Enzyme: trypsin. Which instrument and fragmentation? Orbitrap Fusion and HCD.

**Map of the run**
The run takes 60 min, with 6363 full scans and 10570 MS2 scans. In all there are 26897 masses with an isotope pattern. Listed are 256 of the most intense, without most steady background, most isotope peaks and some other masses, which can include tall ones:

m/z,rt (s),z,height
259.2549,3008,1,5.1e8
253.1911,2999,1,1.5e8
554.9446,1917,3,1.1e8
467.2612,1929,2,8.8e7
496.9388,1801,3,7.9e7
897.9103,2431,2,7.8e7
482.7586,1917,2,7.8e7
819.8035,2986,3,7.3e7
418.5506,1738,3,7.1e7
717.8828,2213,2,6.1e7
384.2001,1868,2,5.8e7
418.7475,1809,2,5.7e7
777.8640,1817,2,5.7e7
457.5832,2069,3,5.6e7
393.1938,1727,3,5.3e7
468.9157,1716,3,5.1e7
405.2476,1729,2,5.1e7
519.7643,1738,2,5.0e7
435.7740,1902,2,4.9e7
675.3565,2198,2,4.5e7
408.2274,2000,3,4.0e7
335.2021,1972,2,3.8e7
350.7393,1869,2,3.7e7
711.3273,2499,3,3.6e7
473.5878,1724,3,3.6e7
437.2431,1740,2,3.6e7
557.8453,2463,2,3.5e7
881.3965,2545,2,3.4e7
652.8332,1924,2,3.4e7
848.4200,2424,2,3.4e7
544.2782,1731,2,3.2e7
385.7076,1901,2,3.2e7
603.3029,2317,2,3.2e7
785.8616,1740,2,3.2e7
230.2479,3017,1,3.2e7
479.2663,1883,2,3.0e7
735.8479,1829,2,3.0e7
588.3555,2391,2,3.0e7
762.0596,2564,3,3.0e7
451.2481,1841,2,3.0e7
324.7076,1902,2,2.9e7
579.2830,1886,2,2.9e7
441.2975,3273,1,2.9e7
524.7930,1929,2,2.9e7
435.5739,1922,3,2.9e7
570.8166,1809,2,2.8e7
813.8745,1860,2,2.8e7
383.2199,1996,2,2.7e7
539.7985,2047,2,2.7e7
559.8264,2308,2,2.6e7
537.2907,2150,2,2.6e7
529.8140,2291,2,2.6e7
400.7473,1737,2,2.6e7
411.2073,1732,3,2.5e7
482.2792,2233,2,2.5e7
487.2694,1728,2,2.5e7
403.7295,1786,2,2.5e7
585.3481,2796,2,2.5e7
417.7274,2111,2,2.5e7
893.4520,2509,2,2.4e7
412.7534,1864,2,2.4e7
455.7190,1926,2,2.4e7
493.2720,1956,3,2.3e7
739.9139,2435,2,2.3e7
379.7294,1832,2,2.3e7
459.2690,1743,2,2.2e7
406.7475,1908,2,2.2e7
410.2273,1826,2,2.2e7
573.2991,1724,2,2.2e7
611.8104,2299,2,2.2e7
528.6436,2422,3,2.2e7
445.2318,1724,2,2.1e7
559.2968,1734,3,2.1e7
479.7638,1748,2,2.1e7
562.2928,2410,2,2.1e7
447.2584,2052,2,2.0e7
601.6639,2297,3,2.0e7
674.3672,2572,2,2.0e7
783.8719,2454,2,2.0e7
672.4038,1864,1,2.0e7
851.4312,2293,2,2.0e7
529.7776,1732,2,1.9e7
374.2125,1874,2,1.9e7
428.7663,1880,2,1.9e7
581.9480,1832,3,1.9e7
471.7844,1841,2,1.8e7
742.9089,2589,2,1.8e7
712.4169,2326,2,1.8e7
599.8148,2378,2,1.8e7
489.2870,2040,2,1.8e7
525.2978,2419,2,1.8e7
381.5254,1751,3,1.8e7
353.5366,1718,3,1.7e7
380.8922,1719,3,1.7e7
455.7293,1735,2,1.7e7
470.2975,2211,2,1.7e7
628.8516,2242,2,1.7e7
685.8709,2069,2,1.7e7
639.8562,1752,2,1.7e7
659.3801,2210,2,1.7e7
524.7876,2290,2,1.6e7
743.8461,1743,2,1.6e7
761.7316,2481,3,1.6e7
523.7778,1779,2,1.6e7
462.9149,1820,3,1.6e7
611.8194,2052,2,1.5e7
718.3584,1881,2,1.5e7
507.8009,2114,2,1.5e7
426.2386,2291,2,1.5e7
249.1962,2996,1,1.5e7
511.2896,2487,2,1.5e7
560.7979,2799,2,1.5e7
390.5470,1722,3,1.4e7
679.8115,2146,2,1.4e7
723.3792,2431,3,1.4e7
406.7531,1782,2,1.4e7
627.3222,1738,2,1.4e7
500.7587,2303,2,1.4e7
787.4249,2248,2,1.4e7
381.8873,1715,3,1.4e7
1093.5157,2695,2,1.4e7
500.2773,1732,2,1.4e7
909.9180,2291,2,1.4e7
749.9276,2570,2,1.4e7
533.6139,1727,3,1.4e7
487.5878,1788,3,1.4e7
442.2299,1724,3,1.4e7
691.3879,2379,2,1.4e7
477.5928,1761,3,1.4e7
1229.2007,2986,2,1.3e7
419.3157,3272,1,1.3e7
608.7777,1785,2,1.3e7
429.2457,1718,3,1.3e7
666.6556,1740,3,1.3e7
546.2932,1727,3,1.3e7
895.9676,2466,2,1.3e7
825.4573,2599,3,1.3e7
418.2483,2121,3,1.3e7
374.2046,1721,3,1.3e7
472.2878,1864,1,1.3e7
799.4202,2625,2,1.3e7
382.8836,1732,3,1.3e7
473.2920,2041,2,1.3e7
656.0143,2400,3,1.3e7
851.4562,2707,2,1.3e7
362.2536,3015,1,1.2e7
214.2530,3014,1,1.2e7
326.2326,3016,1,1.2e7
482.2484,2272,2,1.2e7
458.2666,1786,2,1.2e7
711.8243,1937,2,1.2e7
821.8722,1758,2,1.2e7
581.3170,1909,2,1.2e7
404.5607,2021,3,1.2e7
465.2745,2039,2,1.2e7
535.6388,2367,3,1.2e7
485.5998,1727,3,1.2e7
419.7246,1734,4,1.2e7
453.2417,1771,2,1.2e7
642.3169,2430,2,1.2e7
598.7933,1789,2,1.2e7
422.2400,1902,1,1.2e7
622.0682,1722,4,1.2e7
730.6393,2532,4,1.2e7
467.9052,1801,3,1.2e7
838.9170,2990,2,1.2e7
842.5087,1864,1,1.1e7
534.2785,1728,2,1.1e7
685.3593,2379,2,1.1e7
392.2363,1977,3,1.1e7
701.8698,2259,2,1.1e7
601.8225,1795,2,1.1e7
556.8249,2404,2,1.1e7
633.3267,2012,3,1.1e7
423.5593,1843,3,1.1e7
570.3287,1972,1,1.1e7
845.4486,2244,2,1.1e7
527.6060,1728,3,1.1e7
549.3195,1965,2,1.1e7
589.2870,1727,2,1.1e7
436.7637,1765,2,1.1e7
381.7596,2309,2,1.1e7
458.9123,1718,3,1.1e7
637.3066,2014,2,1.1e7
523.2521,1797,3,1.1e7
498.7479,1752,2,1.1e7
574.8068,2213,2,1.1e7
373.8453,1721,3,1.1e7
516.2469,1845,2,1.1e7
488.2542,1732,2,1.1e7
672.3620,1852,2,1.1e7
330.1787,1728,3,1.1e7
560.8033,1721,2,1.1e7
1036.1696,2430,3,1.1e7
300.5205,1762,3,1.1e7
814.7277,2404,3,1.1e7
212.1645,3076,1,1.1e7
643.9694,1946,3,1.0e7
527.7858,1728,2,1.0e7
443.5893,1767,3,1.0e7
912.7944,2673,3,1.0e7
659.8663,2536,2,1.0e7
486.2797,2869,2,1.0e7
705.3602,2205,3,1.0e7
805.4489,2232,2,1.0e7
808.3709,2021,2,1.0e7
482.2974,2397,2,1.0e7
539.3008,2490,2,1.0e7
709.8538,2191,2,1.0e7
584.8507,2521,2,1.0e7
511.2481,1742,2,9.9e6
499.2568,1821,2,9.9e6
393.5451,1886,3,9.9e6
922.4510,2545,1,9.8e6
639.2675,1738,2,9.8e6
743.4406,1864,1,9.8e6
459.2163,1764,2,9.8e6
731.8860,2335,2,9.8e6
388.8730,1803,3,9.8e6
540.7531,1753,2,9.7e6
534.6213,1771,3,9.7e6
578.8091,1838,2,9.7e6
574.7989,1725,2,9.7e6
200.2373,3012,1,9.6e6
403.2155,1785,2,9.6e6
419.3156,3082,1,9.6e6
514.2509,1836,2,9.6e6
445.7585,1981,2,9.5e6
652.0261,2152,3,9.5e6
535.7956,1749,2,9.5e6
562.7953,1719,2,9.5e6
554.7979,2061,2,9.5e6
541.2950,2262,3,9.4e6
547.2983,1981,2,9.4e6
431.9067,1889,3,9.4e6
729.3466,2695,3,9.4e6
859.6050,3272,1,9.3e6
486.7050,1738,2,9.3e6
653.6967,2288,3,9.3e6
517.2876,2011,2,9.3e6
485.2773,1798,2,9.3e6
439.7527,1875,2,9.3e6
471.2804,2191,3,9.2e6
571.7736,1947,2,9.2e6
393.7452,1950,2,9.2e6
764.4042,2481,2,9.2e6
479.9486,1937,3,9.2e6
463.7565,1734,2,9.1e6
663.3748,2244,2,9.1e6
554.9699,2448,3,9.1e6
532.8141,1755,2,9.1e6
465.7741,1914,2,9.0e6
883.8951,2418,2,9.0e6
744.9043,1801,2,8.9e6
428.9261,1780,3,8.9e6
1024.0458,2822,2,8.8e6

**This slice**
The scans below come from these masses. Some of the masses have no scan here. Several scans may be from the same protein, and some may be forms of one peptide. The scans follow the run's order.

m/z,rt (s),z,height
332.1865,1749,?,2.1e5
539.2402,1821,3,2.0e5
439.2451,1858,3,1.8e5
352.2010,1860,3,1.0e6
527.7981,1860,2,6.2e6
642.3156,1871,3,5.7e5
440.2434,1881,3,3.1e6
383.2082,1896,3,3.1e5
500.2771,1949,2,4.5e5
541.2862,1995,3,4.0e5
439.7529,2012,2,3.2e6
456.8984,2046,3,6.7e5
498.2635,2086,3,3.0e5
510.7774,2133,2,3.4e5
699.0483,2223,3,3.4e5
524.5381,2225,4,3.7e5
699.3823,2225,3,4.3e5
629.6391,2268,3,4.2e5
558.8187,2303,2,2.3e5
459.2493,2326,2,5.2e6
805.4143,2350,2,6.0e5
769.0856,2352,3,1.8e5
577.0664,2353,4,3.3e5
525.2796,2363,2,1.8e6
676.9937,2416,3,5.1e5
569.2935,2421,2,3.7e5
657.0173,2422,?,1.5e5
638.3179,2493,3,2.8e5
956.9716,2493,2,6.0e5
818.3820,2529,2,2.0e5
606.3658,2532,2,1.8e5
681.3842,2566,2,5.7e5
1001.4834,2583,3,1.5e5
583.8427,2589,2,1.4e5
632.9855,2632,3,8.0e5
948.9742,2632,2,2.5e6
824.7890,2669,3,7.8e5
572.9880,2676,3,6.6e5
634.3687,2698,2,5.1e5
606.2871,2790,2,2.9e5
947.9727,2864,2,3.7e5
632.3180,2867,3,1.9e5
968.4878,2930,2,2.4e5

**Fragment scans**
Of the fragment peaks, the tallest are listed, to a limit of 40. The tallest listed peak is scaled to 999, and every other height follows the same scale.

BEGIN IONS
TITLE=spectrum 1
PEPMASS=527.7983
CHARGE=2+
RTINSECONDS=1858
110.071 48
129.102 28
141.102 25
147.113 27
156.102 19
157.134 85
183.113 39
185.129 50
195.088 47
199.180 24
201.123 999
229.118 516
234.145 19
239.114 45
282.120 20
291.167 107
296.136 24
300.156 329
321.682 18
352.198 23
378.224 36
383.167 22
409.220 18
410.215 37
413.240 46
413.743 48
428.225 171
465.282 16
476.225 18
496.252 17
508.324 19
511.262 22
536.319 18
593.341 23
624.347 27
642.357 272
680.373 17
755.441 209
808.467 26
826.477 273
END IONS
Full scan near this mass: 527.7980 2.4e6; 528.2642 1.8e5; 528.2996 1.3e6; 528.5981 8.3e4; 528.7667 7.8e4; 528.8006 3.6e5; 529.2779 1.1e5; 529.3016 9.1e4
Annotated peaks:
mz,ion
147.113,y1 +K
234.145,y2 +S
291.167,y3 +G
428.225,y4 +H
642.357,y6 +IT
321.682,y6++
755.441,y7 +I
378.224,y7++
826.477,y8 +A
413.743,y8++
229.118,b2 +DL
300.156,b3 +A
413.240,b4 +I
129.102,y1-H2O
410.215,y4-H2O
511.262,y5-H2O
624.347,y6-H2O
808.467,y8-H2O
201.123,a2
157.134,internal LA-CO
185.129,internal LA
195.088,internal HG
239.114,internal TH
282.120,internal HGS
296.136,internal THG
352.198,internal ITH
383.167,internal THGS
409.220,internal ITHG
465.282,internal IITH
110.071,immonium H
Candidate peptides:
* DLAIITHGSK (confidence 0.99)

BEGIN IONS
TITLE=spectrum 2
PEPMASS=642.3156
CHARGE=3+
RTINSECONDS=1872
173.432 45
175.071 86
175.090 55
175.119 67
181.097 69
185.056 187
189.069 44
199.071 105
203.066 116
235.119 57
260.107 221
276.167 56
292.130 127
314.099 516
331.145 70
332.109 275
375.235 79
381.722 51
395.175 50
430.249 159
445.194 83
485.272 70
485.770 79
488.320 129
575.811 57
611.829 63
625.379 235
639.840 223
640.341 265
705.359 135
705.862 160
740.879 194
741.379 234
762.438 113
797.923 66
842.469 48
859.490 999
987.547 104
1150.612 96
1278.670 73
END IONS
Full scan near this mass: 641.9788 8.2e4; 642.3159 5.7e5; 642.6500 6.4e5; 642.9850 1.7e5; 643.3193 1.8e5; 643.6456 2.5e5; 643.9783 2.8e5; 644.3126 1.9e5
Annotated peaks:
mz,ion
175.119,y1 +R
276.167,y2 +T
375.235,y3 +V
488.320,y4 +L
625.379,y5 +H
762.438,y6 +H
381.722,y6++
859.490,y7 +P
430.249,y7++
987.547,y8 +Q
1150.612,y9 +Y
575.811,y9++
1278.670,y11 +GA
639.840,y11++
705.359,y12++ +M
740.879,y13++ +A
203.066,b2 +DS
332.109,b3 +E
445.194,b4 +I
842.469,y7-NH3
485.272,y8-H2O++
485.770,y8-NH3++
185.056,b2-H2O
314.099,b3-H2O
175.071,a2
189.069,internal MG
235.119,internal PH
260.107,internal AMG
292.130,internal YQ
331.145,internal AMGA
640.341,y11++ 13C
705.862,y12++ 13C
741.379,y13++ 13C
Candidate peptides:
* DSEIAMGAYQPHHLVTR (confidence 0.99)

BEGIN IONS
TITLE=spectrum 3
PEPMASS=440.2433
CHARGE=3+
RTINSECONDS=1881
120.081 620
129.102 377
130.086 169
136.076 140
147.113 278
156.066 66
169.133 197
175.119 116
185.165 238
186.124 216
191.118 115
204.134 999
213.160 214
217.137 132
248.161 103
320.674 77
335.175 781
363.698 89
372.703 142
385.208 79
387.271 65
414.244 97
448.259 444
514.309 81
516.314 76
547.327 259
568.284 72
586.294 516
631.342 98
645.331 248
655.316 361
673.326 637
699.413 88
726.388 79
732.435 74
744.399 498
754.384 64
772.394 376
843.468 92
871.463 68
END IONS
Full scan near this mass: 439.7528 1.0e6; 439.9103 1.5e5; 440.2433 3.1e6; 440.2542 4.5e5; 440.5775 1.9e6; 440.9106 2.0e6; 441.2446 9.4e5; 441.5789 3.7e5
Annotated peaks:
mz,ion
147.113,y1 +K
204.134,y2 +G
335.175,y3 +M
448.259,y4 +L
547.327,y5 +V
414.244,b4
586.294,b6 +GD
673.326,b7 +S
772.394,b8 +V
871.463,b9 +V
129.102,y1-H2O
130.086,y1-NH3
186.124,y2-H2O
568.284,b6-H2O
655.316,b7-H2O
754.384,b8-H2O
645.331,a7
744.399,a8
843.468,a9
185.165,internal VL-CO
213.160,internal VL
Candidate peptides:
* SGLRGDSVVLMGK (confidence 0.99)

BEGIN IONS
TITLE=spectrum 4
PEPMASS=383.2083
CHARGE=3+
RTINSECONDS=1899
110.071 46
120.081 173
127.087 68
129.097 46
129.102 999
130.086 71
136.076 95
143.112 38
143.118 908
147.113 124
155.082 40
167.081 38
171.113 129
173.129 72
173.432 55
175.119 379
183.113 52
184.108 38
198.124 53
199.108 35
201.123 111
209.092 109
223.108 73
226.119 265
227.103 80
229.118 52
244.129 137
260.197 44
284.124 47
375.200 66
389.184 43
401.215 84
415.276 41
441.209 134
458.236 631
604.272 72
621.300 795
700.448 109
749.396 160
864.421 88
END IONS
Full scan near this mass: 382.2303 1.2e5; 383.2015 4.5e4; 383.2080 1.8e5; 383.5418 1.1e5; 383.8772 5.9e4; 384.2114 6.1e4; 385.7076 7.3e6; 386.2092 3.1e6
Annotated peaks:
mz,ion
175.119,y1 +R
401.215,y3 +PE
458.236,y4 +G
621.300,y5 +Y
749.396,y6 +K
375.200,y6++
864.421,y7 +D
171.113,b2 +GL
441.209,y4-NH3
604.272,y5-NH3
143.118,a2
127.087,internal GP-CO
155.082,internal GP
199.108,internal PE-CO
201.123,internal LD-CO
209.092,internal PE-H2O
227.103,internal PE
229.118,internal LD
244.129,internal DK
284.124,internal GPE
136.076,immonium Y
Candidate peptides:
* GLLDKYGPER (confidence 0.99)

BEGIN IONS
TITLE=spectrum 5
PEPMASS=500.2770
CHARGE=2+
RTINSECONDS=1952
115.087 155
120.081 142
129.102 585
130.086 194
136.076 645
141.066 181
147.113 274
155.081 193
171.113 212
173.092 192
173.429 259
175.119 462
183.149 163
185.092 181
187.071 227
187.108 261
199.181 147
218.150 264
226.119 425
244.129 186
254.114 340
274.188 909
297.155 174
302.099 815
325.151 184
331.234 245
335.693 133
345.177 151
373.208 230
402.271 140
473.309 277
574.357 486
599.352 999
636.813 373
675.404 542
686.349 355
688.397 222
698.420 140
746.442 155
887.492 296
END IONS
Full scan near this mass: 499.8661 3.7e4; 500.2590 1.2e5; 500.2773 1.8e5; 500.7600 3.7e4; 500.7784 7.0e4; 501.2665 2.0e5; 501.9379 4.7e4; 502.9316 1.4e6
Annotated peaks:
mz,ion
147.113,y1 +K
218.150,y2 +A
331.234,y3 +L
402.271,y4 +A
473.309,y5 +A
574.357,y6 +T
675.404,y7 +T
746.442,y8 +A
254.114,b3 +[Gln->pyro-Glu]-QAA
325.151,b4 +A
129.102,y1-H2O
130.086,y1-NH3
155.081,a2
226.119,a3
297.155,a4
244.129,internal AAT
345.177,internal AATT
Candidate peptides:
* [Gln->pyro-Glu]-QAAATTAALAK (confidence 0.99)

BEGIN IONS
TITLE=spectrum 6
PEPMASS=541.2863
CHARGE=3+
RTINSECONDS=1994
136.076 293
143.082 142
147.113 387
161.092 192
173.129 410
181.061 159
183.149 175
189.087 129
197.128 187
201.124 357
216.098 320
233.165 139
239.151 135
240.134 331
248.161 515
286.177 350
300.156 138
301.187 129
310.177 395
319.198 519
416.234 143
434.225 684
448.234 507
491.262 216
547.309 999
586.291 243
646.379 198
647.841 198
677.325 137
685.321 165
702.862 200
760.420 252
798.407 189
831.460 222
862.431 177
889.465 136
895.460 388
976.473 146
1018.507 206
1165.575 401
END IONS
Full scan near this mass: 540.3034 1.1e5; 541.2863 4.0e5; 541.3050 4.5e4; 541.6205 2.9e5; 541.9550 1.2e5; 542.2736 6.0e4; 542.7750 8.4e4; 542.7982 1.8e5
Annotated peaks:
mz,ion
147.113,y1 +K
248.161,y2 +T
319.198,y3 +A
434.225,y4 +D
547.309,y5 +L
646.379,y6 +V
760.420,y7 +N
889.465,y8 +E
1018.507,y9 +E
1165.575,y10 +F
201.124,b2 +LS
862.431,b7
976.473,b8 +N
702.862,y12-NH3++
173.129,a2
301.187,a3
216.098,internal SQ
300.156,internal LDA
491.262,internal SQKF
Candidate peptides:
* LSQKFEENVLDATK (confidence 0.99)

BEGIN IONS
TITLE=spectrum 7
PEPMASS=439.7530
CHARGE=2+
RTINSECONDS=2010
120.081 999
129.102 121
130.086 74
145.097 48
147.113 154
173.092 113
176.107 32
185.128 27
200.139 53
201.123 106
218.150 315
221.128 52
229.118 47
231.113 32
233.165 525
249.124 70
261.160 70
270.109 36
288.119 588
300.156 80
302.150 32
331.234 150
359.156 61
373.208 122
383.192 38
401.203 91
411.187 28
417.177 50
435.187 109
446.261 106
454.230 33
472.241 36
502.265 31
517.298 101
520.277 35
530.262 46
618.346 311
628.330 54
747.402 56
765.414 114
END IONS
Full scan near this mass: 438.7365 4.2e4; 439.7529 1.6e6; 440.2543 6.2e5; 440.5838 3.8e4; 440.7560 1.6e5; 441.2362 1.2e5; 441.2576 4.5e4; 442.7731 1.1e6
Annotated peaks:
mz,ion
147.113,y1 +K
218.150,y2 +A
331.234,y3 +I
446.261,y4 +D
517.298,y5 +A
618.346,y6 +T
765.414,y7 +F
261.160,b2 +LF
129.102,y1-H2O
130.086,y1-NH3
200.139,y2-H2O
201.123,y2-NH3
747.402,y7-H2O
530.262,b5-H2O
233.165,a2
145.097,internal TA-CO
173.092,internal TA
185.128,internal IA
221.128,internal FT-CO
229.118,internal DI
231.113,internal FT-H2O
249.124,internal FT
270.109,internal TAD-H2O
288.119,internal TAD
300.156,internal ADI
401.203,internal TADI
435.187,internal FTAD
120.081,immonium F
Candidate peptides:
* LFTADIAK (confidence 0.99)

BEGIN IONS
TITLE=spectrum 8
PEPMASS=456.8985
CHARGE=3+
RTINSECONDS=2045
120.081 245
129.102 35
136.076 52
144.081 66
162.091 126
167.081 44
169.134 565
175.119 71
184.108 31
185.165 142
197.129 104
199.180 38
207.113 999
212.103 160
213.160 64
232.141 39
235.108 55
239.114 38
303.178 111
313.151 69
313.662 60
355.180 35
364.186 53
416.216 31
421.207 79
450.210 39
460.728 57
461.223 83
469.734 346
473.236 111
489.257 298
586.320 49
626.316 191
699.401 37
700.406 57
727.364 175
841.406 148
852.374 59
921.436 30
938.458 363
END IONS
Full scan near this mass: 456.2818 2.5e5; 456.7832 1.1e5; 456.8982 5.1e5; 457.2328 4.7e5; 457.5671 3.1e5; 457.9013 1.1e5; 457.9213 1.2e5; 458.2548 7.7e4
Annotated peaks:
mz,ion
175.119,y1 +R
232.141,y2 +G
303.178,y3 +A
489.257,y4 +W
626.316,y5 +H
313.662,y5++
727.364,y6 +T
364.186,y6++
841.406,y7 +N
421.207,y7++
938.458,y8 +P
469.734,y8++
235.108,b2 +SF
355.180,y6-H2O++
921.436,y8-NH3
460.728,y8-H2O++
461.223,y8-NH3++
207.113,a2
169.134,internal PV-CO
184.108,internal PN-CO
197.129,internal PV
212.103,internal PN
239.114,internal TH
313.151,internal PNT
450.210,internal PNTH
120.081,immonium F
Candidate peptides:
* SFPVPNTHWAGR (confidence 0.99)
Likely also present: LVIIGPDGK (2+, m/z 456.28): b2 213.160, y4 416.216, y5 473.236, y6 586.320, y7 699.401

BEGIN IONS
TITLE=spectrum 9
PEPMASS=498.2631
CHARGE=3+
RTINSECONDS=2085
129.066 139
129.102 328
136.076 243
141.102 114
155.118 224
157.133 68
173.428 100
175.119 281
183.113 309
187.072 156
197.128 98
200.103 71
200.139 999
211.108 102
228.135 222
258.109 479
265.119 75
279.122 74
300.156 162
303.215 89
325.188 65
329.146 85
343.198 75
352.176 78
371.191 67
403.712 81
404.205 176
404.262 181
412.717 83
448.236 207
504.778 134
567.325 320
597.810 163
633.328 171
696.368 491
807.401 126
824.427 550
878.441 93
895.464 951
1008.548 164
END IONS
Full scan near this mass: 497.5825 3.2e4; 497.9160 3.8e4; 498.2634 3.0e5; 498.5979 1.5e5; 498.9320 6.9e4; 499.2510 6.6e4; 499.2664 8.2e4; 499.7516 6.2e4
Annotated peaks:
mz,ion
175.119,y1 +R
303.215,y2 +K
404.262,y3 +T
567.325,y4 +Y
696.368,y5 +E
824.427,y6 +Q
412.717,y6++
895.464,y7 +A
448.236,y7++
1008.548,y8 +I
504.778,y8++
597.810,y10++ +GE
633.328,y11++ +A
228.135,b2 +NL
807.401,y6-NH3
403.712,y6-H2O++
404.205,y6-NH3++
878.441,y7-NH3
211.108,b2-NH3
200.139,a2
129.066,internal AG
187.072,internal GE
200.103,internal AQ
258.109,internal QE
265.119,internal YT
300.156,internal GEI
329.146,internal AQE
371.191,internal LAGE
136.076,immonium Y
Candidate peptides:
* NLAGEIAQEYTKR (confidence 0.99)

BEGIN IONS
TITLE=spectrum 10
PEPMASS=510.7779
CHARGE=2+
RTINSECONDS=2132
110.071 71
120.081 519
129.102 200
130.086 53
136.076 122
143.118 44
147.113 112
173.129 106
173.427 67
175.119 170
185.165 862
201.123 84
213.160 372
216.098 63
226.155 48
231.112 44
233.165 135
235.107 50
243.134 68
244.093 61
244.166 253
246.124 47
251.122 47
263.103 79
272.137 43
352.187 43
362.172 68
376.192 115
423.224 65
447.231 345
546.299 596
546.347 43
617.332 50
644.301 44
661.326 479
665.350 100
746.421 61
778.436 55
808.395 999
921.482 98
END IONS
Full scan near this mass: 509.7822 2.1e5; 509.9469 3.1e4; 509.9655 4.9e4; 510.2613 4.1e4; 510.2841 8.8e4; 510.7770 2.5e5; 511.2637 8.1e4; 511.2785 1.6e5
Annotated peaks:
mz,ion
175.119,y1 +R
546.299,y5
661.326,y6 +D
808.395,y7 +F
921.482,y8 +L
213.160,b2 +VL
272.137,y2-NH3
644.301,y6-NH3
185.165,a2
173.129,internal TV-CO
201.123,internal TV
235.107,internal FD-CO
263.103,internal FD
120.081,immonium F
Candidate peptides:
* VLFDGTVNR (confidence 0.90)

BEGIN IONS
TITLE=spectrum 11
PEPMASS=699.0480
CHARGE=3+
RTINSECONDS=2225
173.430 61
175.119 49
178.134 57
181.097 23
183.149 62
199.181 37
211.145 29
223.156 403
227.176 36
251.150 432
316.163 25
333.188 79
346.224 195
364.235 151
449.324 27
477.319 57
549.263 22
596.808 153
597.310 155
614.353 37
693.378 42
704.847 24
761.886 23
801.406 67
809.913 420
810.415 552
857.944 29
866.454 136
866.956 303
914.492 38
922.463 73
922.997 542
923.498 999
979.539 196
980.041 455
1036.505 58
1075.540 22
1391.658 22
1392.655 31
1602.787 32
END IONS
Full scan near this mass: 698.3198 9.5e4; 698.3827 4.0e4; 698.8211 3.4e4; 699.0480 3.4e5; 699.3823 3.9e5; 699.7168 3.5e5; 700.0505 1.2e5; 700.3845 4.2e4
Annotated peaks:
mz,ion
175.119,y1 +R
333.188,y3 +GT
549.263,y5 +SE
922.463,y8 +PYL
1036.505,y9 +N
596.808,y10++ +R
704.847,y12++ +TD
809.913,y14++ +PI
866.454,y15++ +L
922.997,y16++ +L
979.539,y17++ +L
251.150,b2 +HL
364.235,b3 +L
477.319,b4 +L
316.163,y3-NH3
1391.658,y12-NH3
801.406,y14-NH3++
857.944,y15-NH3++
914.492,y16-NH3++
346.224,b3-H2O
223.156,a2
449.324,a4
693.378,precursor-NH3+++
183.149,internal LP-CO
199.181,internal LL-CO
211.145,internal LP
227.176,internal LL
597.310,y10++ 13C
810.415,y14++ 13C
923.498,y16++ 13C
980.041,y17++ 13C
1392.655,y12-NH3 13C
Candidate peptides:
* HLLLPITDRNPYLSEGTR (confidence 0.99)

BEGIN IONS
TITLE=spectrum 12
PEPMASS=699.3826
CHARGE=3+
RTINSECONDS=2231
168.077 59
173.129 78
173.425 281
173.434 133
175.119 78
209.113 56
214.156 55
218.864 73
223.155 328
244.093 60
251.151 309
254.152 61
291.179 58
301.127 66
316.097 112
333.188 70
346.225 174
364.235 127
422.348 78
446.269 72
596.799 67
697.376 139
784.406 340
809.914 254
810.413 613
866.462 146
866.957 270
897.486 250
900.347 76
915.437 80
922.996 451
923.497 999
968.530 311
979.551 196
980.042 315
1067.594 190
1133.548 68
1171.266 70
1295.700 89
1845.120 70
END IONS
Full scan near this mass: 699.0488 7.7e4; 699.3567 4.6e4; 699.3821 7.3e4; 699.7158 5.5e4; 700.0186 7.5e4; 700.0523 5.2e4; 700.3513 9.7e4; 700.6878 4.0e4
Annotated peaks:
mz,ion
175.119,y1 +R
333.188,y3 +GT
809.914,y14++
866.462,y15++ +L
922.996,y16++ +L
251.151,b2 +HL
364.235,b3 +L
346.225,b3-H2O
223.155,a2
810.413,y14++ 13C
866.957,y15++ 13C
923.497,y16++ 13C
Candidate peptides:
* HLLLPITDRNPYLSEGTR isolated at M+1 (confidence 0.90)

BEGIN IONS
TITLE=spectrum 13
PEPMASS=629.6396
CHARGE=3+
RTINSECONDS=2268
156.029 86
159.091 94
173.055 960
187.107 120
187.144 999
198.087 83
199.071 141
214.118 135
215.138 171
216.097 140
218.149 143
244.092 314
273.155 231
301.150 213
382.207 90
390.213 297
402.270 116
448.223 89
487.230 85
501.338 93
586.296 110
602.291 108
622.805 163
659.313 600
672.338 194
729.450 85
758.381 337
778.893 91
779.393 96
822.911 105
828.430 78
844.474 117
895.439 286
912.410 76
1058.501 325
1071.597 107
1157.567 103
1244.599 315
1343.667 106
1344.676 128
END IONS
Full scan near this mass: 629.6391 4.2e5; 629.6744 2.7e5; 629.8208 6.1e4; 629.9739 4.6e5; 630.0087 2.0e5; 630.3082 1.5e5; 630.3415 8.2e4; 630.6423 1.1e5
Annotated peaks:
mz,ion
390.213,y3 +GWK
602.291,y5 +PD
659.313,y6 +G
758.381,y7 +V
895.439,y8 +H
448.223,y8++
1058.501,y9 +Y
1157.567,y10 +V
1244.599,y11 +S
622.805,y11++
1343.667,y12 +V
672.338,y12++
778.893,y15++ +GGV
173.055,b2 +DG
244.092,b3 +A
487.230,y4-H2O
216.097,a3
187.107,internal VS
214.118,internal GGV
301.150,internal SGGV
159.091,immonium W
779.393,y15++ 13C
1344.676,y12 13C
Candidate peptides:
* DGASGGVVSVYHVGPDGWK (confidence 0.99)

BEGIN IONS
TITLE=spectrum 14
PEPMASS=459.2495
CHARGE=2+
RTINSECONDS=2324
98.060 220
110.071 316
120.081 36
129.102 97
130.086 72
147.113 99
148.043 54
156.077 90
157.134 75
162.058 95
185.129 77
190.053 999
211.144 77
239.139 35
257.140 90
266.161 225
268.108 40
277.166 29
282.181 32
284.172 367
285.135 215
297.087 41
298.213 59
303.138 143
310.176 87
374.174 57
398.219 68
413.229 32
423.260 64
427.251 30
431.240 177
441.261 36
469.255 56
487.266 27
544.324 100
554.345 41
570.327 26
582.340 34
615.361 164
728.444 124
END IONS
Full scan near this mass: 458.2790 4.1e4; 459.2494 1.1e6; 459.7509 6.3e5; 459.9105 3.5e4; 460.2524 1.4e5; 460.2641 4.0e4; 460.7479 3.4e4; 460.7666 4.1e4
Annotated peaks:
mz,ion
147.113,y1 +K
284.172,y2 +H
431.240,y3 +F
544.324,y4 +I
615.361,y5 +A
728.444,y6 +L
190.053,b1 +[Acetyl]-M[Oxidation]
303.138,b2 +L
374.174,b3 +A
129.102,y1-H2O
130.086,y1-NH3
266.161,y2-H2O
413.229,y3-H2O
239.139,b2-CH4SO
310.176,b3-CH4SO
423.260,b4-CH4SO
570.327,b5-CH4SO
162.058,a1
427.251,precursor-CH4SO++
157.134,internal LA-CO
185.129,internal LA
257.140,internal FH-CO
285.135,internal FH
298.213,internal LAI
398.219,internal IFH
469.255,internal AIFH
110.071,immonium H
120.081,immonium F
Candidate peptides:
* [Acetyl]-M[Oxidation]LAIFHK (confidence 0.99)

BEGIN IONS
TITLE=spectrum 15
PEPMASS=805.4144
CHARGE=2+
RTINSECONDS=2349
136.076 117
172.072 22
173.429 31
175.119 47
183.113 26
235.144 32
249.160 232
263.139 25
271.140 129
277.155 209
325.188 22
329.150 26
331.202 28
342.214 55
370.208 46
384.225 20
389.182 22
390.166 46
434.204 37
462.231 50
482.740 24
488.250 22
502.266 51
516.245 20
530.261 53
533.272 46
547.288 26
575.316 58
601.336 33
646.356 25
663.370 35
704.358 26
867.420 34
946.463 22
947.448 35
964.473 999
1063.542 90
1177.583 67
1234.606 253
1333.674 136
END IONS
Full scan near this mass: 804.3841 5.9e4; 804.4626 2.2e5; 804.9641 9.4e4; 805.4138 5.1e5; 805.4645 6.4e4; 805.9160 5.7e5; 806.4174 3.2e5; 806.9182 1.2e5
Annotated peaks:
mz,ion
175.119,y1 +R
462.231,y4 +SAE
575.316,y5 +I
704.358,y6 +E
867.420,y7 +Y
964.473,y8 +P
482.740,y8++
1063.542,y9 +V
1177.583,y10 +N
1234.606,y11 +G
1333.674,y12 +V
277.155,b2 +IY
547.288,b5 +VGN
646.356,b6 +V
946.463,y8-H2O
947.448,y8-NH3
530.261,b5-NH3
249.160,a2
172.072,internal GN
235.144,internal YV-CO
263.139,internal YV
271.140,internal VGN
370.208,internal VGNV
390.166,internal PYE
434.204,internal YVGN
136.076,immonium Y
Candidate peptides:
* IYVGNVPYEISAER (confidence 0.99)

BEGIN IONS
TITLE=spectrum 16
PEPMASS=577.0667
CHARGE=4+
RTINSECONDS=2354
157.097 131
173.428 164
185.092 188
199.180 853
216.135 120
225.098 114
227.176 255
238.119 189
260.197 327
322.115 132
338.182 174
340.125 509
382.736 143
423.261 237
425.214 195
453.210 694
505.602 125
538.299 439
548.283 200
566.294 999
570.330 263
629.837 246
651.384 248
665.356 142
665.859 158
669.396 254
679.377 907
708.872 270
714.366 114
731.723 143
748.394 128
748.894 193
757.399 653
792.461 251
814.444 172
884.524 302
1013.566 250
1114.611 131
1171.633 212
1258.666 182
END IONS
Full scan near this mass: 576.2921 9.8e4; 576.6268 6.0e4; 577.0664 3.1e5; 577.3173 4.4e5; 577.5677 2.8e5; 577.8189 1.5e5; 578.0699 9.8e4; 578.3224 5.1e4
Annotated peaks:
mz,ion
260.197,y2 +LK
423.261,y3 +Y
570.330,y4 +F
669.396,y5 +V
884.524,y7 +SK
1013.566,y8 +E
1171.633,y10 +AS
227.176,b2 +LL
566.294,b5 +DSH
679.377,b6 +L
548.283,b5-H2O
199.180,a2
538.299,a5
651.384,a6
157.097,internal PS-CO
185.092,internal PS
216.135,internal SK
225.098,internal SH
322.115,internal DSH-H2O
338.182,internal SHL
340.125,internal DSH
453.210,internal LDSH
Candidate peptides:
* LLDSHLVPSATASESKVFYLK (confidence 0.99)

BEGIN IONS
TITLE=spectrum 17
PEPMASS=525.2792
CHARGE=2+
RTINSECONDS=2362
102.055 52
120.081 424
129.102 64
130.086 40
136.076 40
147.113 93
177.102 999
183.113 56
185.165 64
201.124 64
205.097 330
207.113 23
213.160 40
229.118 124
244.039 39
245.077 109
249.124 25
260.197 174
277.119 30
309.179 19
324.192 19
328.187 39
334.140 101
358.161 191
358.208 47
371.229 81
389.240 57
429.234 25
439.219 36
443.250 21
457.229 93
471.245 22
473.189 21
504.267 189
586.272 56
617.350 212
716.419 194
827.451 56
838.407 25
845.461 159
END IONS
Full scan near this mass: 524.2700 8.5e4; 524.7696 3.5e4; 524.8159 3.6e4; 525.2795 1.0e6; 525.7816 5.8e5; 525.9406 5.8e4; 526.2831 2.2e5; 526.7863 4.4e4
Annotated peaks:
mz,ion
147.113,y1 +K
260.197,y2 +I
389.240,y3 +E
504.267,y4 +D
617.350,y5 +I
309.179,y5++
716.419,y6 +V
845.461,y7 +E
205.097,b2 +GF
334.140,b3 +E
129.102,y1-H2O
130.086,y1-NH3
371.229,y3-H2O
827.451,y7-H2O
177.102,a2
185.165,internal VI-CO
201.124,internal EV-CO
213.160,internal VI
229.118,internal EV
245.077,internal DE
249.124,internal FE-CO
277.119,internal FE
328.187,internal VID
358.161,internal IDE
457.229,internal EVID
471.245,internal IDEI
102.055,immonium E
120.081,immonium F
Candidate peptides:
* GFEVIDEIK (confidence 0.98)

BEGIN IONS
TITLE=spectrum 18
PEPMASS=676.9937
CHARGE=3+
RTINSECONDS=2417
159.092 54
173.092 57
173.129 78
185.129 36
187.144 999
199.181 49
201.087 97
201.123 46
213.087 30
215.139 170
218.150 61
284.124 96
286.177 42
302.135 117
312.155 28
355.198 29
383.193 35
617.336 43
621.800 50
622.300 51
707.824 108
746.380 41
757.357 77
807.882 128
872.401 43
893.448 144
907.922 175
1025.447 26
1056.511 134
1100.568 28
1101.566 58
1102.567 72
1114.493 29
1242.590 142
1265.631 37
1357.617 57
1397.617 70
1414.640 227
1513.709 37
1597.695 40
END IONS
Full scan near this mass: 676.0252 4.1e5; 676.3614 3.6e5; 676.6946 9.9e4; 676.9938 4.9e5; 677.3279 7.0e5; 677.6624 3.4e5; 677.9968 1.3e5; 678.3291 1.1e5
Annotated peaks:
mz,ion
218.150,y2 +AK
746.380,y7
893.448,y8 +F
1056.511,y9 +Y
1242.590,y10 +W
621.800,y10++
1357.617,y11 +D
1414.640,y12 +G
707.824,y12++
1513.709,y13 +V
757.357,y13++
807.882,y14++ +T
872.401,y15++ +E
907.922,y16++ +A
215.139,b2 +TI
286.177,b3 +A
201.123,y2-NH3
1397.617,y12-NH3
187.144,a2
173.092,internal AE-CO
185.129,internal IA
201.087,internal AE
284.124,internal AET-H2O
302.135,internal AET
159.092,immonium W
622.300,y10++ 13C
Candidate peptides:
* TIAETVGDWYFGRGEEAK (confidence 0.99)

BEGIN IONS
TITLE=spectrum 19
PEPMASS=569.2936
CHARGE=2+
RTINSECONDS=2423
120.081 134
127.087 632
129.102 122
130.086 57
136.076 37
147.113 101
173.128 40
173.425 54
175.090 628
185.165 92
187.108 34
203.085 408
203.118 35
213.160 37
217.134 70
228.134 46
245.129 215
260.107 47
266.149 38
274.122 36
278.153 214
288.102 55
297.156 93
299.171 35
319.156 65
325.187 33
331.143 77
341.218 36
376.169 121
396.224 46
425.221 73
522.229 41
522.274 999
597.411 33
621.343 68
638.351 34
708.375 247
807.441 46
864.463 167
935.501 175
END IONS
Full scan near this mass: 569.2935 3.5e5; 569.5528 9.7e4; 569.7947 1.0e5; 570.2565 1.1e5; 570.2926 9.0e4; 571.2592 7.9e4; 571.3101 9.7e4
Annotated peaks:
mz,ion
147.113,y1 +K
278.153,y2 +M
425.221,y3 +F
522.274,y4 +P
621.343,y5 +V
708.375,y6 +S
807.441,y7 +V
864.463,y8 +G
935.501,y9 +A
203.085,b2 +AM
274.122,b3 +A
331.143,b4 +G
129.102,y1-H2O
130.086,y1-NH3
175.090,a2
187.108,internal VS
217.134,internal PF-CO
228.134,internal AGV
245.129,internal PF
260.107,internal MAG
376.169,internal PFM
120.081,immonium F
Candidate peptides:
* AMAGVSVPFMK (confidence 0.99)

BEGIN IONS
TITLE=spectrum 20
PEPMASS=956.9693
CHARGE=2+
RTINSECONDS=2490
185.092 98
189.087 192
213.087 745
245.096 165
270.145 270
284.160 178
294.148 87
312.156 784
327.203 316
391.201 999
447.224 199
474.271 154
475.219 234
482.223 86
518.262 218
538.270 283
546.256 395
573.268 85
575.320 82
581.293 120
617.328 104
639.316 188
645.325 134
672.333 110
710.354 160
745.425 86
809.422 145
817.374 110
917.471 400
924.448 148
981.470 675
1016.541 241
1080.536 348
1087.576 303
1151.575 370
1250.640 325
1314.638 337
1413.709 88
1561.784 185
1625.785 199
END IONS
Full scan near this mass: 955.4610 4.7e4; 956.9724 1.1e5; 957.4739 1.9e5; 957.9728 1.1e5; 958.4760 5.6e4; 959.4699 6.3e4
Annotated peaks:
mz,ion
294.148,y2 +M[Oxidation]K
391.201,y3 +P
538.270,y4 +F
639.316,y5 +T
710.354,y6 +A
809.422,y7 +V
924.448,y8 +D
981.470,y9 +G
1080.536,y10 +V
1151.575,y11 +A
1314.638,y12 +Y
1413.709,y13 +V
1625.785,y15 +PD
189.087,b2 +TS
327.203,y3-CH4SO
474.271,y4-CH4SO
575.320,y5-CH4SO
745.425,y7-CH4SO
917.471,y9-CH4SO
1016.541,y10-CH4SO
1087.576,y11-CH4SO
1250.640,y12-CH4SO
1561.784,y15-CH4SO
270.145,b3-H2O
482.223,b5-H2O
581.293,b6-H2O
185.092,internal PD-CO
213.087,internal PD
245.096,internal PM[Oxidation]
284.160,internal SVP
312.156,internal VPD
475.219,internal PDVY
546.256,internal PDVYA
645.325,internal PDVYAV
Candidate peptides:
* TSVPDVYAVGDVATFPM[Oxidation]K (confidence 0.99)

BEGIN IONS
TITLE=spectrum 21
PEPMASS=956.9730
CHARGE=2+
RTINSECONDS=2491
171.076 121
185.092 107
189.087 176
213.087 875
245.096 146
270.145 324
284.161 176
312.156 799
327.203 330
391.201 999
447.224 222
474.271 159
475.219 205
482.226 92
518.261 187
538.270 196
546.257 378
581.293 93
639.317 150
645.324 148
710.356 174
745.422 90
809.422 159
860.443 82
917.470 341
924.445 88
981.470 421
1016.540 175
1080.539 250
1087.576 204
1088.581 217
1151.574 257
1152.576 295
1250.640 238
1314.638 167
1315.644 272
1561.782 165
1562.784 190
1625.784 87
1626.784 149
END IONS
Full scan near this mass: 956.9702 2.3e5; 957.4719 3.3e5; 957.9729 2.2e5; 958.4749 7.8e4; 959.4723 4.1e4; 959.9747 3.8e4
The same precursor as scan 20 and at about the same time. Shared peaks include that scan's y6, y7, y8, y9, y10, y11, y12 and y15.
Annotated peaks:
mz,ion
391.201,y3 +PM[Oxidation]K
538.270,y4 +F
639.317,y5 +T
710.356,y6 +A
809.422,y7 +V
924.445,y8 +D
981.470,y9 +G
1080.539,y10 +V
1151.574,y11 +A
1314.638,y12 +Y
1625.784,y15 +PDV
189.087,b2 +TS
327.203,y3-CH4SO
474.271,y4-CH4SO
745.422,y7-CH4SO
917.470,y9-CH4SO
1016.540,y10-CH4SO
1087.576,y11-CH4SO
1250.640,y12-CH4SO
1561.782,y15-CH4SO
171.076,b2-H2O
270.145,b3-H2O
482.226,b5-H2O
581.293,b6-H2O
284.161,internal SVP
312.156,internal VPD
475.219,internal PDVY
546.257,internal PDVYA
645.324,internal PDVYAV
1088.581,y11-CH4SO 13C
1152.576,y11 13C
1562.784,y15-CH4SO 13C
1626.784,y15 13C
Candidate peptides:
* TSVPDVYAVGDVATFPM[Oxidation]K (confidence 0.99)

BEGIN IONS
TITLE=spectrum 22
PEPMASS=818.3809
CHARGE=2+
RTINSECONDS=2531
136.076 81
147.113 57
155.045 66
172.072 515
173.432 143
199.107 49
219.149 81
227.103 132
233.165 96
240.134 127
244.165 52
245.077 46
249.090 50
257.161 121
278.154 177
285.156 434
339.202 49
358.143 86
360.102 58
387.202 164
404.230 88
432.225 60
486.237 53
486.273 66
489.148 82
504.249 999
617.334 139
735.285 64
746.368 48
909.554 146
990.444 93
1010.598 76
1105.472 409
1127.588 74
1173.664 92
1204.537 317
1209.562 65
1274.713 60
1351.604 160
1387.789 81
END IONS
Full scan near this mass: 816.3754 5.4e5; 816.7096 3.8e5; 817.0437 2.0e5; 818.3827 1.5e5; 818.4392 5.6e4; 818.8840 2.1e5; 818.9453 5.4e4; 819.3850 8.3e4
Annotated peaks:
mz,ion
147.113,y1 +K
278.154,y2 +M
504.249,y4 +PE
617.334,y5 +L
990.444,y8 +EDE
1105.472,y9 +D
1204.537,y10 +V
1351.604,y11 +F
172.072,b2 +GN
285.156,b3 +L
432.225,b4 +F
486.237,y4-H2O
155.045,b2-NH3
257.161,a3
404.230,a4
199.107,internal PE-CO
227.103,internal PE
245.077,internal DE
358.143,internal PEM
360.102,internal DED
489.148,internal DEDE
Candidate peptides:
* GNLFVDEDELPEMK (confidence 0.99)

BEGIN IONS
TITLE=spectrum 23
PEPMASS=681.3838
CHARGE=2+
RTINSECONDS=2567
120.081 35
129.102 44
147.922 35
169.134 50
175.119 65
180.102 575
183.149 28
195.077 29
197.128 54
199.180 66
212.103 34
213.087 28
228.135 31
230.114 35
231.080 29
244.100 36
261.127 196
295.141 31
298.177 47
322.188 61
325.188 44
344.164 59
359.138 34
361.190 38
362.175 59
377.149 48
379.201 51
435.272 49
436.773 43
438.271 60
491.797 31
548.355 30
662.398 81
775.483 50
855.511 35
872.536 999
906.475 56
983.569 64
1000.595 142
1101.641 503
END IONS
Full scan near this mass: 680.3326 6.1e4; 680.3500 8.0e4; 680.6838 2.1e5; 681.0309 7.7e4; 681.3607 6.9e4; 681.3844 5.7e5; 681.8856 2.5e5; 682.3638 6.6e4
Annotated peaks:
mz,ion
175.119,y1 +R
322.188,y2 +F
435.272,y3 +I
548.355,y4 +L
662.398,y5 +N
775.483,y6 +I
872.536,y7 +P
436.773,y7++
1000.595,y8 +Q
1101.641,y9 +T
261.127,b2 +IM[Oxidation]
362.175,b3 +T
855.511,y7-NH3
983.569,y8-NH3
197.128,b2-CH4SO
298.177,b3-CH4SO
344.164,b3-H2O
212.103,internal TQ-H2O
228.135,internal IN
230.114,internal TQ
325.188,internal PIN
359.138,internal M[Oxidation]TQ-H2O
377.149,internal M[Oxidation]TQ
438.271,internal PINL
120.081,immonium F
Candidate peptides:
* IM[Oxidation]TQPINLIFR (confidence 0.99)

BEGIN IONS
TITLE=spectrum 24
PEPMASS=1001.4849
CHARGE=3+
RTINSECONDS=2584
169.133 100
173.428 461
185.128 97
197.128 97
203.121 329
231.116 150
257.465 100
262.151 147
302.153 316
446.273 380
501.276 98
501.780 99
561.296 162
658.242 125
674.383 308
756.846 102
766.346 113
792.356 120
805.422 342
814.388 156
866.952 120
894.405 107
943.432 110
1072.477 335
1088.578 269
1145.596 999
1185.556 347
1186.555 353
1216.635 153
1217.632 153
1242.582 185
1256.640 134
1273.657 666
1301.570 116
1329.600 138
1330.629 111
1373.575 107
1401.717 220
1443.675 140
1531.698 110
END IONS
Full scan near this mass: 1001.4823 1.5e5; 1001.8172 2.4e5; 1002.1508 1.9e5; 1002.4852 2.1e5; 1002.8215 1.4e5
Annotated peaks:
mz,ion
262.151,y2 +SR
446.273,y4 +AI
561.296,y5 +D
674.383,y6 +L
805.422,y7 +M
501.276,y9++ +PV
1088.578,y10 +S
1145.596,y11 +G
1216.635,y12 +A
1273.657,y13 +G
1401.717,y14 +Q
231.116,b2 +MV
302.153,b3 +A
814.388,b7
943.432,b8 +E
1072.477,b9 +E
1185.556,b10 +I
1242.582,b11 +G
1256.640,y13-NH3
756.846,b14-H2O++
792.356,b15-H2O++
203.121,a2
169.133,internal PV-CO
185.128,internal AL
197.128,internal PV
501.780,y9++ 13C
1186.555,b10 13C
1217.632,y12 13C
Candidate peptides:
* MVALFDHEEIGSNSAQGAGSPVMLDAISR (confidence 0.99)

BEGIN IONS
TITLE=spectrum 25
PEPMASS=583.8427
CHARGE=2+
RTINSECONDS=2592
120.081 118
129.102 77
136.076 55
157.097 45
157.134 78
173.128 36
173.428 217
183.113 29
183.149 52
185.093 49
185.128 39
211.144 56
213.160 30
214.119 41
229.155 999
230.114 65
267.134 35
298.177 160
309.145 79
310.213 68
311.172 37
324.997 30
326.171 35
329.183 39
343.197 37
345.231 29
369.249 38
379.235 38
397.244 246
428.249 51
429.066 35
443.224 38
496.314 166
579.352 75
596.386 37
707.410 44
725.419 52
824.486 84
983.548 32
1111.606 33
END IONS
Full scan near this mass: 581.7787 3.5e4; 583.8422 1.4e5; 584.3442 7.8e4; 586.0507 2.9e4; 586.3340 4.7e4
Annotated peaks:
mz,ion
229.155,y2 +PL
343.197,y3 +N
185.093,b2 +SP
298.177,b3 +I
397.244,b4 +V
496.314,b5 +V
725.419,b7 +TQ
824.486,b8 +V
211.144,y2-H2O
326.171,y3-NH3
379.235,b4-H2O
579.352,b6-H2O
707.410,b7-H2O
157.097,a2
369.249,a4
213.160,internal IV
214.119,internal VN
230.114,internal TQ
310.213,internal PIV
311.172,internal VNP
329.183,internal VTQ
428.249,internal VVTQ
443.224,internal TQVN
Candidate peptides:
* SPIVVTQVNPL (confidence 0.99)

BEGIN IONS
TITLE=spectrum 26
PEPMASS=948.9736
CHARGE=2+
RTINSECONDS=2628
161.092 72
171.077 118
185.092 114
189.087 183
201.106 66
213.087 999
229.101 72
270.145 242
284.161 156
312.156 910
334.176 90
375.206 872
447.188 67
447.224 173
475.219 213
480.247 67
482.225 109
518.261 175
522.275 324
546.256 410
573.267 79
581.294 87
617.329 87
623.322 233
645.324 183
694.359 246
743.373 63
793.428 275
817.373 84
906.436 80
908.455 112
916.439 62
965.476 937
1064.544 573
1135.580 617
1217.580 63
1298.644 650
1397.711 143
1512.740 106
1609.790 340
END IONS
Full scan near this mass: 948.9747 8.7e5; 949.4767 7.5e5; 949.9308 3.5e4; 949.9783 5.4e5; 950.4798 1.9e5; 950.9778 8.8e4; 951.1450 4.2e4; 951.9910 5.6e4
Relative to scan 20, the neutral mass is about 15.99 Da lighter. Recurring here: that scan's b2. Shifted by that mass: that scan's y3 to 375.206, y4 to 522.275, y5 to 623.322, y6 to 694.359, y7 to 793.428.
Annotated peaks:
mz,ion
375.206,y3 +PMK
522.275,y4 +F
623.322,y5 +T
694.359,y6 +A
793.428,y7 +V
908.455,y8 +D
965.476,y9 +G
1064.544,y10 +V
1135.580,y11 +A
1298.644,y12 +Y
1397.711,y13 +V
1512.740,y14 +D
1609.790,y15 +P
189.087,b2 +TS
171.077,b2-H2O
270.145,b3-H2O
482.225,b5-H2O
581.294,b6-H2O
161.092,a2
185.092,internal PD-CO
201.106,internal PM-CO
213.087,internal PD
229.101,internal PM
284.161,internal SVP
312.156,internal VPD
334.176,internal VYA
475.219,internal PDVY
546.256,internal PDVYA
645.324,internal PDVYAV
Candidate peptides:
* TSVPDVYAVGDVATFPMK (confidence 0.99)

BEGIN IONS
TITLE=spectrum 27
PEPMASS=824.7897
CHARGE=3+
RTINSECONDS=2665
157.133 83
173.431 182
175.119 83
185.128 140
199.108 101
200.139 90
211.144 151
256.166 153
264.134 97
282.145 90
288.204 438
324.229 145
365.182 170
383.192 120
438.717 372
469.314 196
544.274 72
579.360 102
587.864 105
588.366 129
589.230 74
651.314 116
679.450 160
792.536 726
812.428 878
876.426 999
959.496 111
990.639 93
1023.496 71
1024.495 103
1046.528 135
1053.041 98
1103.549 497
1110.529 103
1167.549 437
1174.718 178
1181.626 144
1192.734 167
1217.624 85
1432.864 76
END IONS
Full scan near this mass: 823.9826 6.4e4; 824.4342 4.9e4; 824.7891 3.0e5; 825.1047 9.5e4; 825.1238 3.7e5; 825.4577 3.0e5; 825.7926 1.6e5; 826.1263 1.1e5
Annotated peaks:
mz,ion
175.119,y1 +R
288.204,y2 +L
651.314,y5 +TM[Oxidation]D
876.426,y7 +PQ
438.717,y7++
1023.496,y8 +F
1110.529,y9 +S
1167.549,y10 +G
469.314,b4
679.450,b6 +PL
792.536,b7 +L
990.639,b9 +PT
1192.734,b11 +TT
812.428,y7-CH4SO
959.496,y8-CH4SO
1046.528,y9-CH4SO
1103.549,y10-CH4SO
1174.718,b11-H2O
587.864,b11-H2O++
199.108,internal PT
211.144,internal LP
324.229,internal LPL
589.230,internal PQTM[Oxidation]D
588.366,b11-H2O++ 13C
Candidate peptides:
* KLNLPLLPTTTIGSFPQTM[Oxidation]DLR (confidence 0.99)

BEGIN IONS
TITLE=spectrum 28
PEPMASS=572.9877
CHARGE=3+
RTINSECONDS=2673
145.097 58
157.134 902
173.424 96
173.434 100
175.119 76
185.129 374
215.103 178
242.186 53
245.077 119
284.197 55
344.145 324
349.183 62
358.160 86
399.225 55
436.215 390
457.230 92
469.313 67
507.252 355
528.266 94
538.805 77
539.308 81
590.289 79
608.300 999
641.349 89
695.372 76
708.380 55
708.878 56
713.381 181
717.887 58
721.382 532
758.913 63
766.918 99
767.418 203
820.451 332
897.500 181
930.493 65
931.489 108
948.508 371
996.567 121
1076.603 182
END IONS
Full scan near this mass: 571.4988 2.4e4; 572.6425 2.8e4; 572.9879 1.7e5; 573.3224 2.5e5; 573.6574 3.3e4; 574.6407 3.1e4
Annotated peaks:
mz,ion
175.119,y1 +R
349.183,y3 +SS
436.215,y4 +S
507.252,y5 +A
608.300,y6 +T
721.382,y7 +L
820.451,y8 +V
948.508,y9 +Q
1076.603,y10 +K
538.805,y10++
766.918,y14++
185.129,b2 +AI
284.197,b3 +V
399.225,b4 +D
528.266,b5 +E
641.349,b6 +I
897.500,b8 +KQ
996.567,b9 +V
590.289,y6-H2O
930.493,y9-H2O
931.489,y9-NH3
708.380,y13-H2O++
157.134,a2
215.103,internal VD
242.186,internal IK
245.077,internal DE
344.145,internal VDE
358.160,internal DEI
457.230,internal IVDE
469.313,internal IKQV
539.308,y10++ 13C
708.878,y13-H2O++ 13C
Candidate peptides:
* AIVDEIKQVLTASSSR (confidence 0.99)

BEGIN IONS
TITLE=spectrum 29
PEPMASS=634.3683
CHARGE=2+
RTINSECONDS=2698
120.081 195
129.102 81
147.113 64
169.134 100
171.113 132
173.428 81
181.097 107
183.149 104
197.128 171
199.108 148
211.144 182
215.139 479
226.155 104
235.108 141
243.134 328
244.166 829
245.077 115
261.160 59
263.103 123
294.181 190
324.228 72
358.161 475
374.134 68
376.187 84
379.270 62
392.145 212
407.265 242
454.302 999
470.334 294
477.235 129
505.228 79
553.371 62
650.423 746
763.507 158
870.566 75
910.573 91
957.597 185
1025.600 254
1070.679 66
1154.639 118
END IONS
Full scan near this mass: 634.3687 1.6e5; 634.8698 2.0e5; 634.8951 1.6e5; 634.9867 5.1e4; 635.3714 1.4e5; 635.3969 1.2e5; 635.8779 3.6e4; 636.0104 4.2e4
Annotated peaks:
mz,ion
147.113,y1 +K
244.166,y2 +P
454.302,y4 +PL
553.371,y5 +V
650.423,y6 +P
763.507,y7 +L
910.573,y8 +F
1025.600,y9 +D
1154.639,y10 +E
243.134,b2 +IE
358.161,b3 +D
505.228,b4 +F
129.102,y1-H2O
226.155,y2-H2O
215.139,a2
477.235,a4
169.134,internal PV-CO
183.149,internal LP-CO
197.128,internal PV
211.144,internal LP
235.108,internal DF-CO
245.077,internal ED
261.160,internal FL
263.103,internal DF
294.181,internal PVP
374.134,internal EDF-H2O
376.187,internal DFL
392.145,internal EDF
407.265,internal LPVP
120.081,immonium F
Candidate peptides:
* IEDFLPVPLPK (confidence 0.99)

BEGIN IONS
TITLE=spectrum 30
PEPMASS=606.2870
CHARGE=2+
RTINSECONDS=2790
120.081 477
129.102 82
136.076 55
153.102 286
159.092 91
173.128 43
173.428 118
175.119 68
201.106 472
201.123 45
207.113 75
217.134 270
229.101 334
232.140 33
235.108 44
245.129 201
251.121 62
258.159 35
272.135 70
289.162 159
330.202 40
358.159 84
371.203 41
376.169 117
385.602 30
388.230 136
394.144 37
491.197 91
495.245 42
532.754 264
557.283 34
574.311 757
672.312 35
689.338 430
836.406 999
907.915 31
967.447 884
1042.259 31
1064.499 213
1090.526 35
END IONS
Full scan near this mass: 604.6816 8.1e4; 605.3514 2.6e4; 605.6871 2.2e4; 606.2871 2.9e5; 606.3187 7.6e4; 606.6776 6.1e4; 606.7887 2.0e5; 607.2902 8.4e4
Annotated peaks:
mz,ion
175.119,y1 +R
232.140,y2 +G
289.162,y3 +G
388.230,y4 +V
574.311,y5 +W
689.338,y6 +D
836.406,y7 +F
967.447,y8 +M
1064.499,y9 +P
532.754,y9++
245.129,b2 +FP
376.169,b3 +M
272.135,y3-NH3
371.203,y4-NH3
557.283,y5-NH3
672.312,y6-NH3
358.159,b3-H2O
217.134,a2
201.106,internal PM-CO
229.101,internal PM
394.144,internal MFD
491.197,internal PMFD
120.081,immonium F
159.092,immonium W
Candidate peptides:
* FPMFDWVGGR (confidence 0.99)

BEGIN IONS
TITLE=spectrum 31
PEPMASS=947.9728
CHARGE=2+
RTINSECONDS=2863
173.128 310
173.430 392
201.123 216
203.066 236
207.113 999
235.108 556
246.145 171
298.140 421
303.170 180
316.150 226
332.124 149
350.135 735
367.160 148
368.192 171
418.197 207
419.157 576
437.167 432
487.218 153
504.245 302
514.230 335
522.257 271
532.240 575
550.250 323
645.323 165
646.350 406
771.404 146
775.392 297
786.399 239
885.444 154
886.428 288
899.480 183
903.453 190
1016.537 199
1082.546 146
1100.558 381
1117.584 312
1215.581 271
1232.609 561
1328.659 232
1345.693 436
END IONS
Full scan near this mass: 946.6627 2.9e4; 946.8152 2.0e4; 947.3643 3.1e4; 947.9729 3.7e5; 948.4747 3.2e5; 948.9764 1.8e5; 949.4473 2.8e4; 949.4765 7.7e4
Annotated peaks:
mz,ion
246.145,y2 +LN
646.350,y6
775.392,y7 +E
903.453,y8 +Q
1016.537,y9 +L
1117.584,y10 +T
1232.609,y11 +D
1345.693,y12 +L
235.108,b2 +SF
350.135,b3 +D
437.167,b4 +S
550.250,b5 +L
316.150,y3-NH3
885.444,y8-H2O
886.428,y8-NH3
1100.558,y10-NH3
1215.581,y11-NH3
1328.659,y12-NH3
332.124,b3-H2O
419.157,b4-H2O
532.240,b5-H2O
645.323,b6-H2O
207.113,a2
522.257,a5
173.128,internal SL-CO
201.123,internal SL
203.066,internal DS
Candidate peptides:
* SFDSLLDTLQEKANSLN (confidence 0.99)

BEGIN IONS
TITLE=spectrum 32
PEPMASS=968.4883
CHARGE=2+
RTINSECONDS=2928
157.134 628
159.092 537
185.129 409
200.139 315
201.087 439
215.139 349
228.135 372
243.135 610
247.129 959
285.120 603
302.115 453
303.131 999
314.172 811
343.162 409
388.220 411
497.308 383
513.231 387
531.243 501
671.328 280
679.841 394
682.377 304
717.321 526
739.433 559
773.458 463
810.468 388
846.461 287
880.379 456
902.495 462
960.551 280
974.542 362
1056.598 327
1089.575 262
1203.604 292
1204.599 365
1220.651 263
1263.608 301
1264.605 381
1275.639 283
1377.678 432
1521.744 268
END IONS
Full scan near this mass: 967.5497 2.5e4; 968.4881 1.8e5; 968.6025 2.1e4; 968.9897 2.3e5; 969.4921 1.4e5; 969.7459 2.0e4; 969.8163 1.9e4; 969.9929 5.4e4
Annotated peaks:
mz,ion
247.129,y2 +LD
1056.598,y10
303.131,b3 +STN
531.243,b5 +LD
717.321,b6 +W
880.379,b7 +Y
1263.608,b11
285.120,b3-H2O
513.231,b5-H2O
679.841,b12-H2O++
314.172,internal LEA
343.162,internal NLD
159.092,immonium W
1264.605,b11 13C
Candidate peptides:
* STNLDWYKGPTLLEALD (confidence 0.90)

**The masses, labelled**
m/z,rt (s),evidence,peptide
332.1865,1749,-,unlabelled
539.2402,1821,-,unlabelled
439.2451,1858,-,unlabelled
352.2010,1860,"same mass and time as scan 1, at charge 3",DLAIITHGSK
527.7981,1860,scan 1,DLAIITHGSK
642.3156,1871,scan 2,DSEIAMGAYQPHHLVTR
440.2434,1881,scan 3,SGLRGDSVVLMGK
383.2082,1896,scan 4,GLLDKYGPER
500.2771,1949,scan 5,[Gln->pyro-Glu]-QAAATTAALAK
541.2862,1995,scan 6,LSQKFEENVLDATK
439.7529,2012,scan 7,LFTADIAK
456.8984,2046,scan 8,SFPVPNTHWAGR
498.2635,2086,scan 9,NLAGEIAQEYTKR
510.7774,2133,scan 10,VLFDGTVNR
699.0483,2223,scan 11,HLLLPITDRNPYLSEGTR
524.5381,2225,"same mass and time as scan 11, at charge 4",HLLLPITDRNPYLSEGTR
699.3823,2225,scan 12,HLLLPITDRNPYLSEGTR isolated at M+1
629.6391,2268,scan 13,DGASGGVVSVYHVGPDGWK
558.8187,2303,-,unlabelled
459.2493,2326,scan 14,[Acetyl]-M[Oxidation]LAIFHK
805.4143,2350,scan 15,IYVGNVPYEISAER
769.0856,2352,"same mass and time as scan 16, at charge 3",LLDSHLVPSATASESKVFYLK
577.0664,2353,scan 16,LLDSHLVPSATASESKVFYLK
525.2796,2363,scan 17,GFEVIDEIK
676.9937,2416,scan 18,TIAETVGDWYFGRGEEAK
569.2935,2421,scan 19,AMAGVSVPFMK
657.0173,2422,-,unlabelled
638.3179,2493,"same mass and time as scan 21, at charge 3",TSVPDVYAVGDVATFPM[Oxidation]K
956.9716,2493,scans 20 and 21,TSVPDVYAVGDVATFPM[Oxidation]K
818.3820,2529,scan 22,GNLFVDEDELPEMK
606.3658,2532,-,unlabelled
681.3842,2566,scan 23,IM[Oxidation]TQPINLIFR
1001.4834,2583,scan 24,MVALFDHEEIGSNSAQGAGSPVMLDAISR
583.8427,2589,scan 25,SPIVVTQVNPL
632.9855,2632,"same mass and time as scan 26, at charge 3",TSVPDVYAVGDVATFPMK
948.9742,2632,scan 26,TSVPDVYAVGDVATFPMK
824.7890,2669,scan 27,KLNLPLLPTTTIGSFPQTM[Oxidation]DLR
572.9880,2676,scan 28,AIVDEIKQVLTASSSR
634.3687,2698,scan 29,IEDFLPVPLPK
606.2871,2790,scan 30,FPMFDWVGGR
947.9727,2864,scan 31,SFDSLLDTLQEKANSLN
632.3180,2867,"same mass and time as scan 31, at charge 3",SFDSLLDTLQEKANSLN
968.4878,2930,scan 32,STNLDWYKGPTLLEALD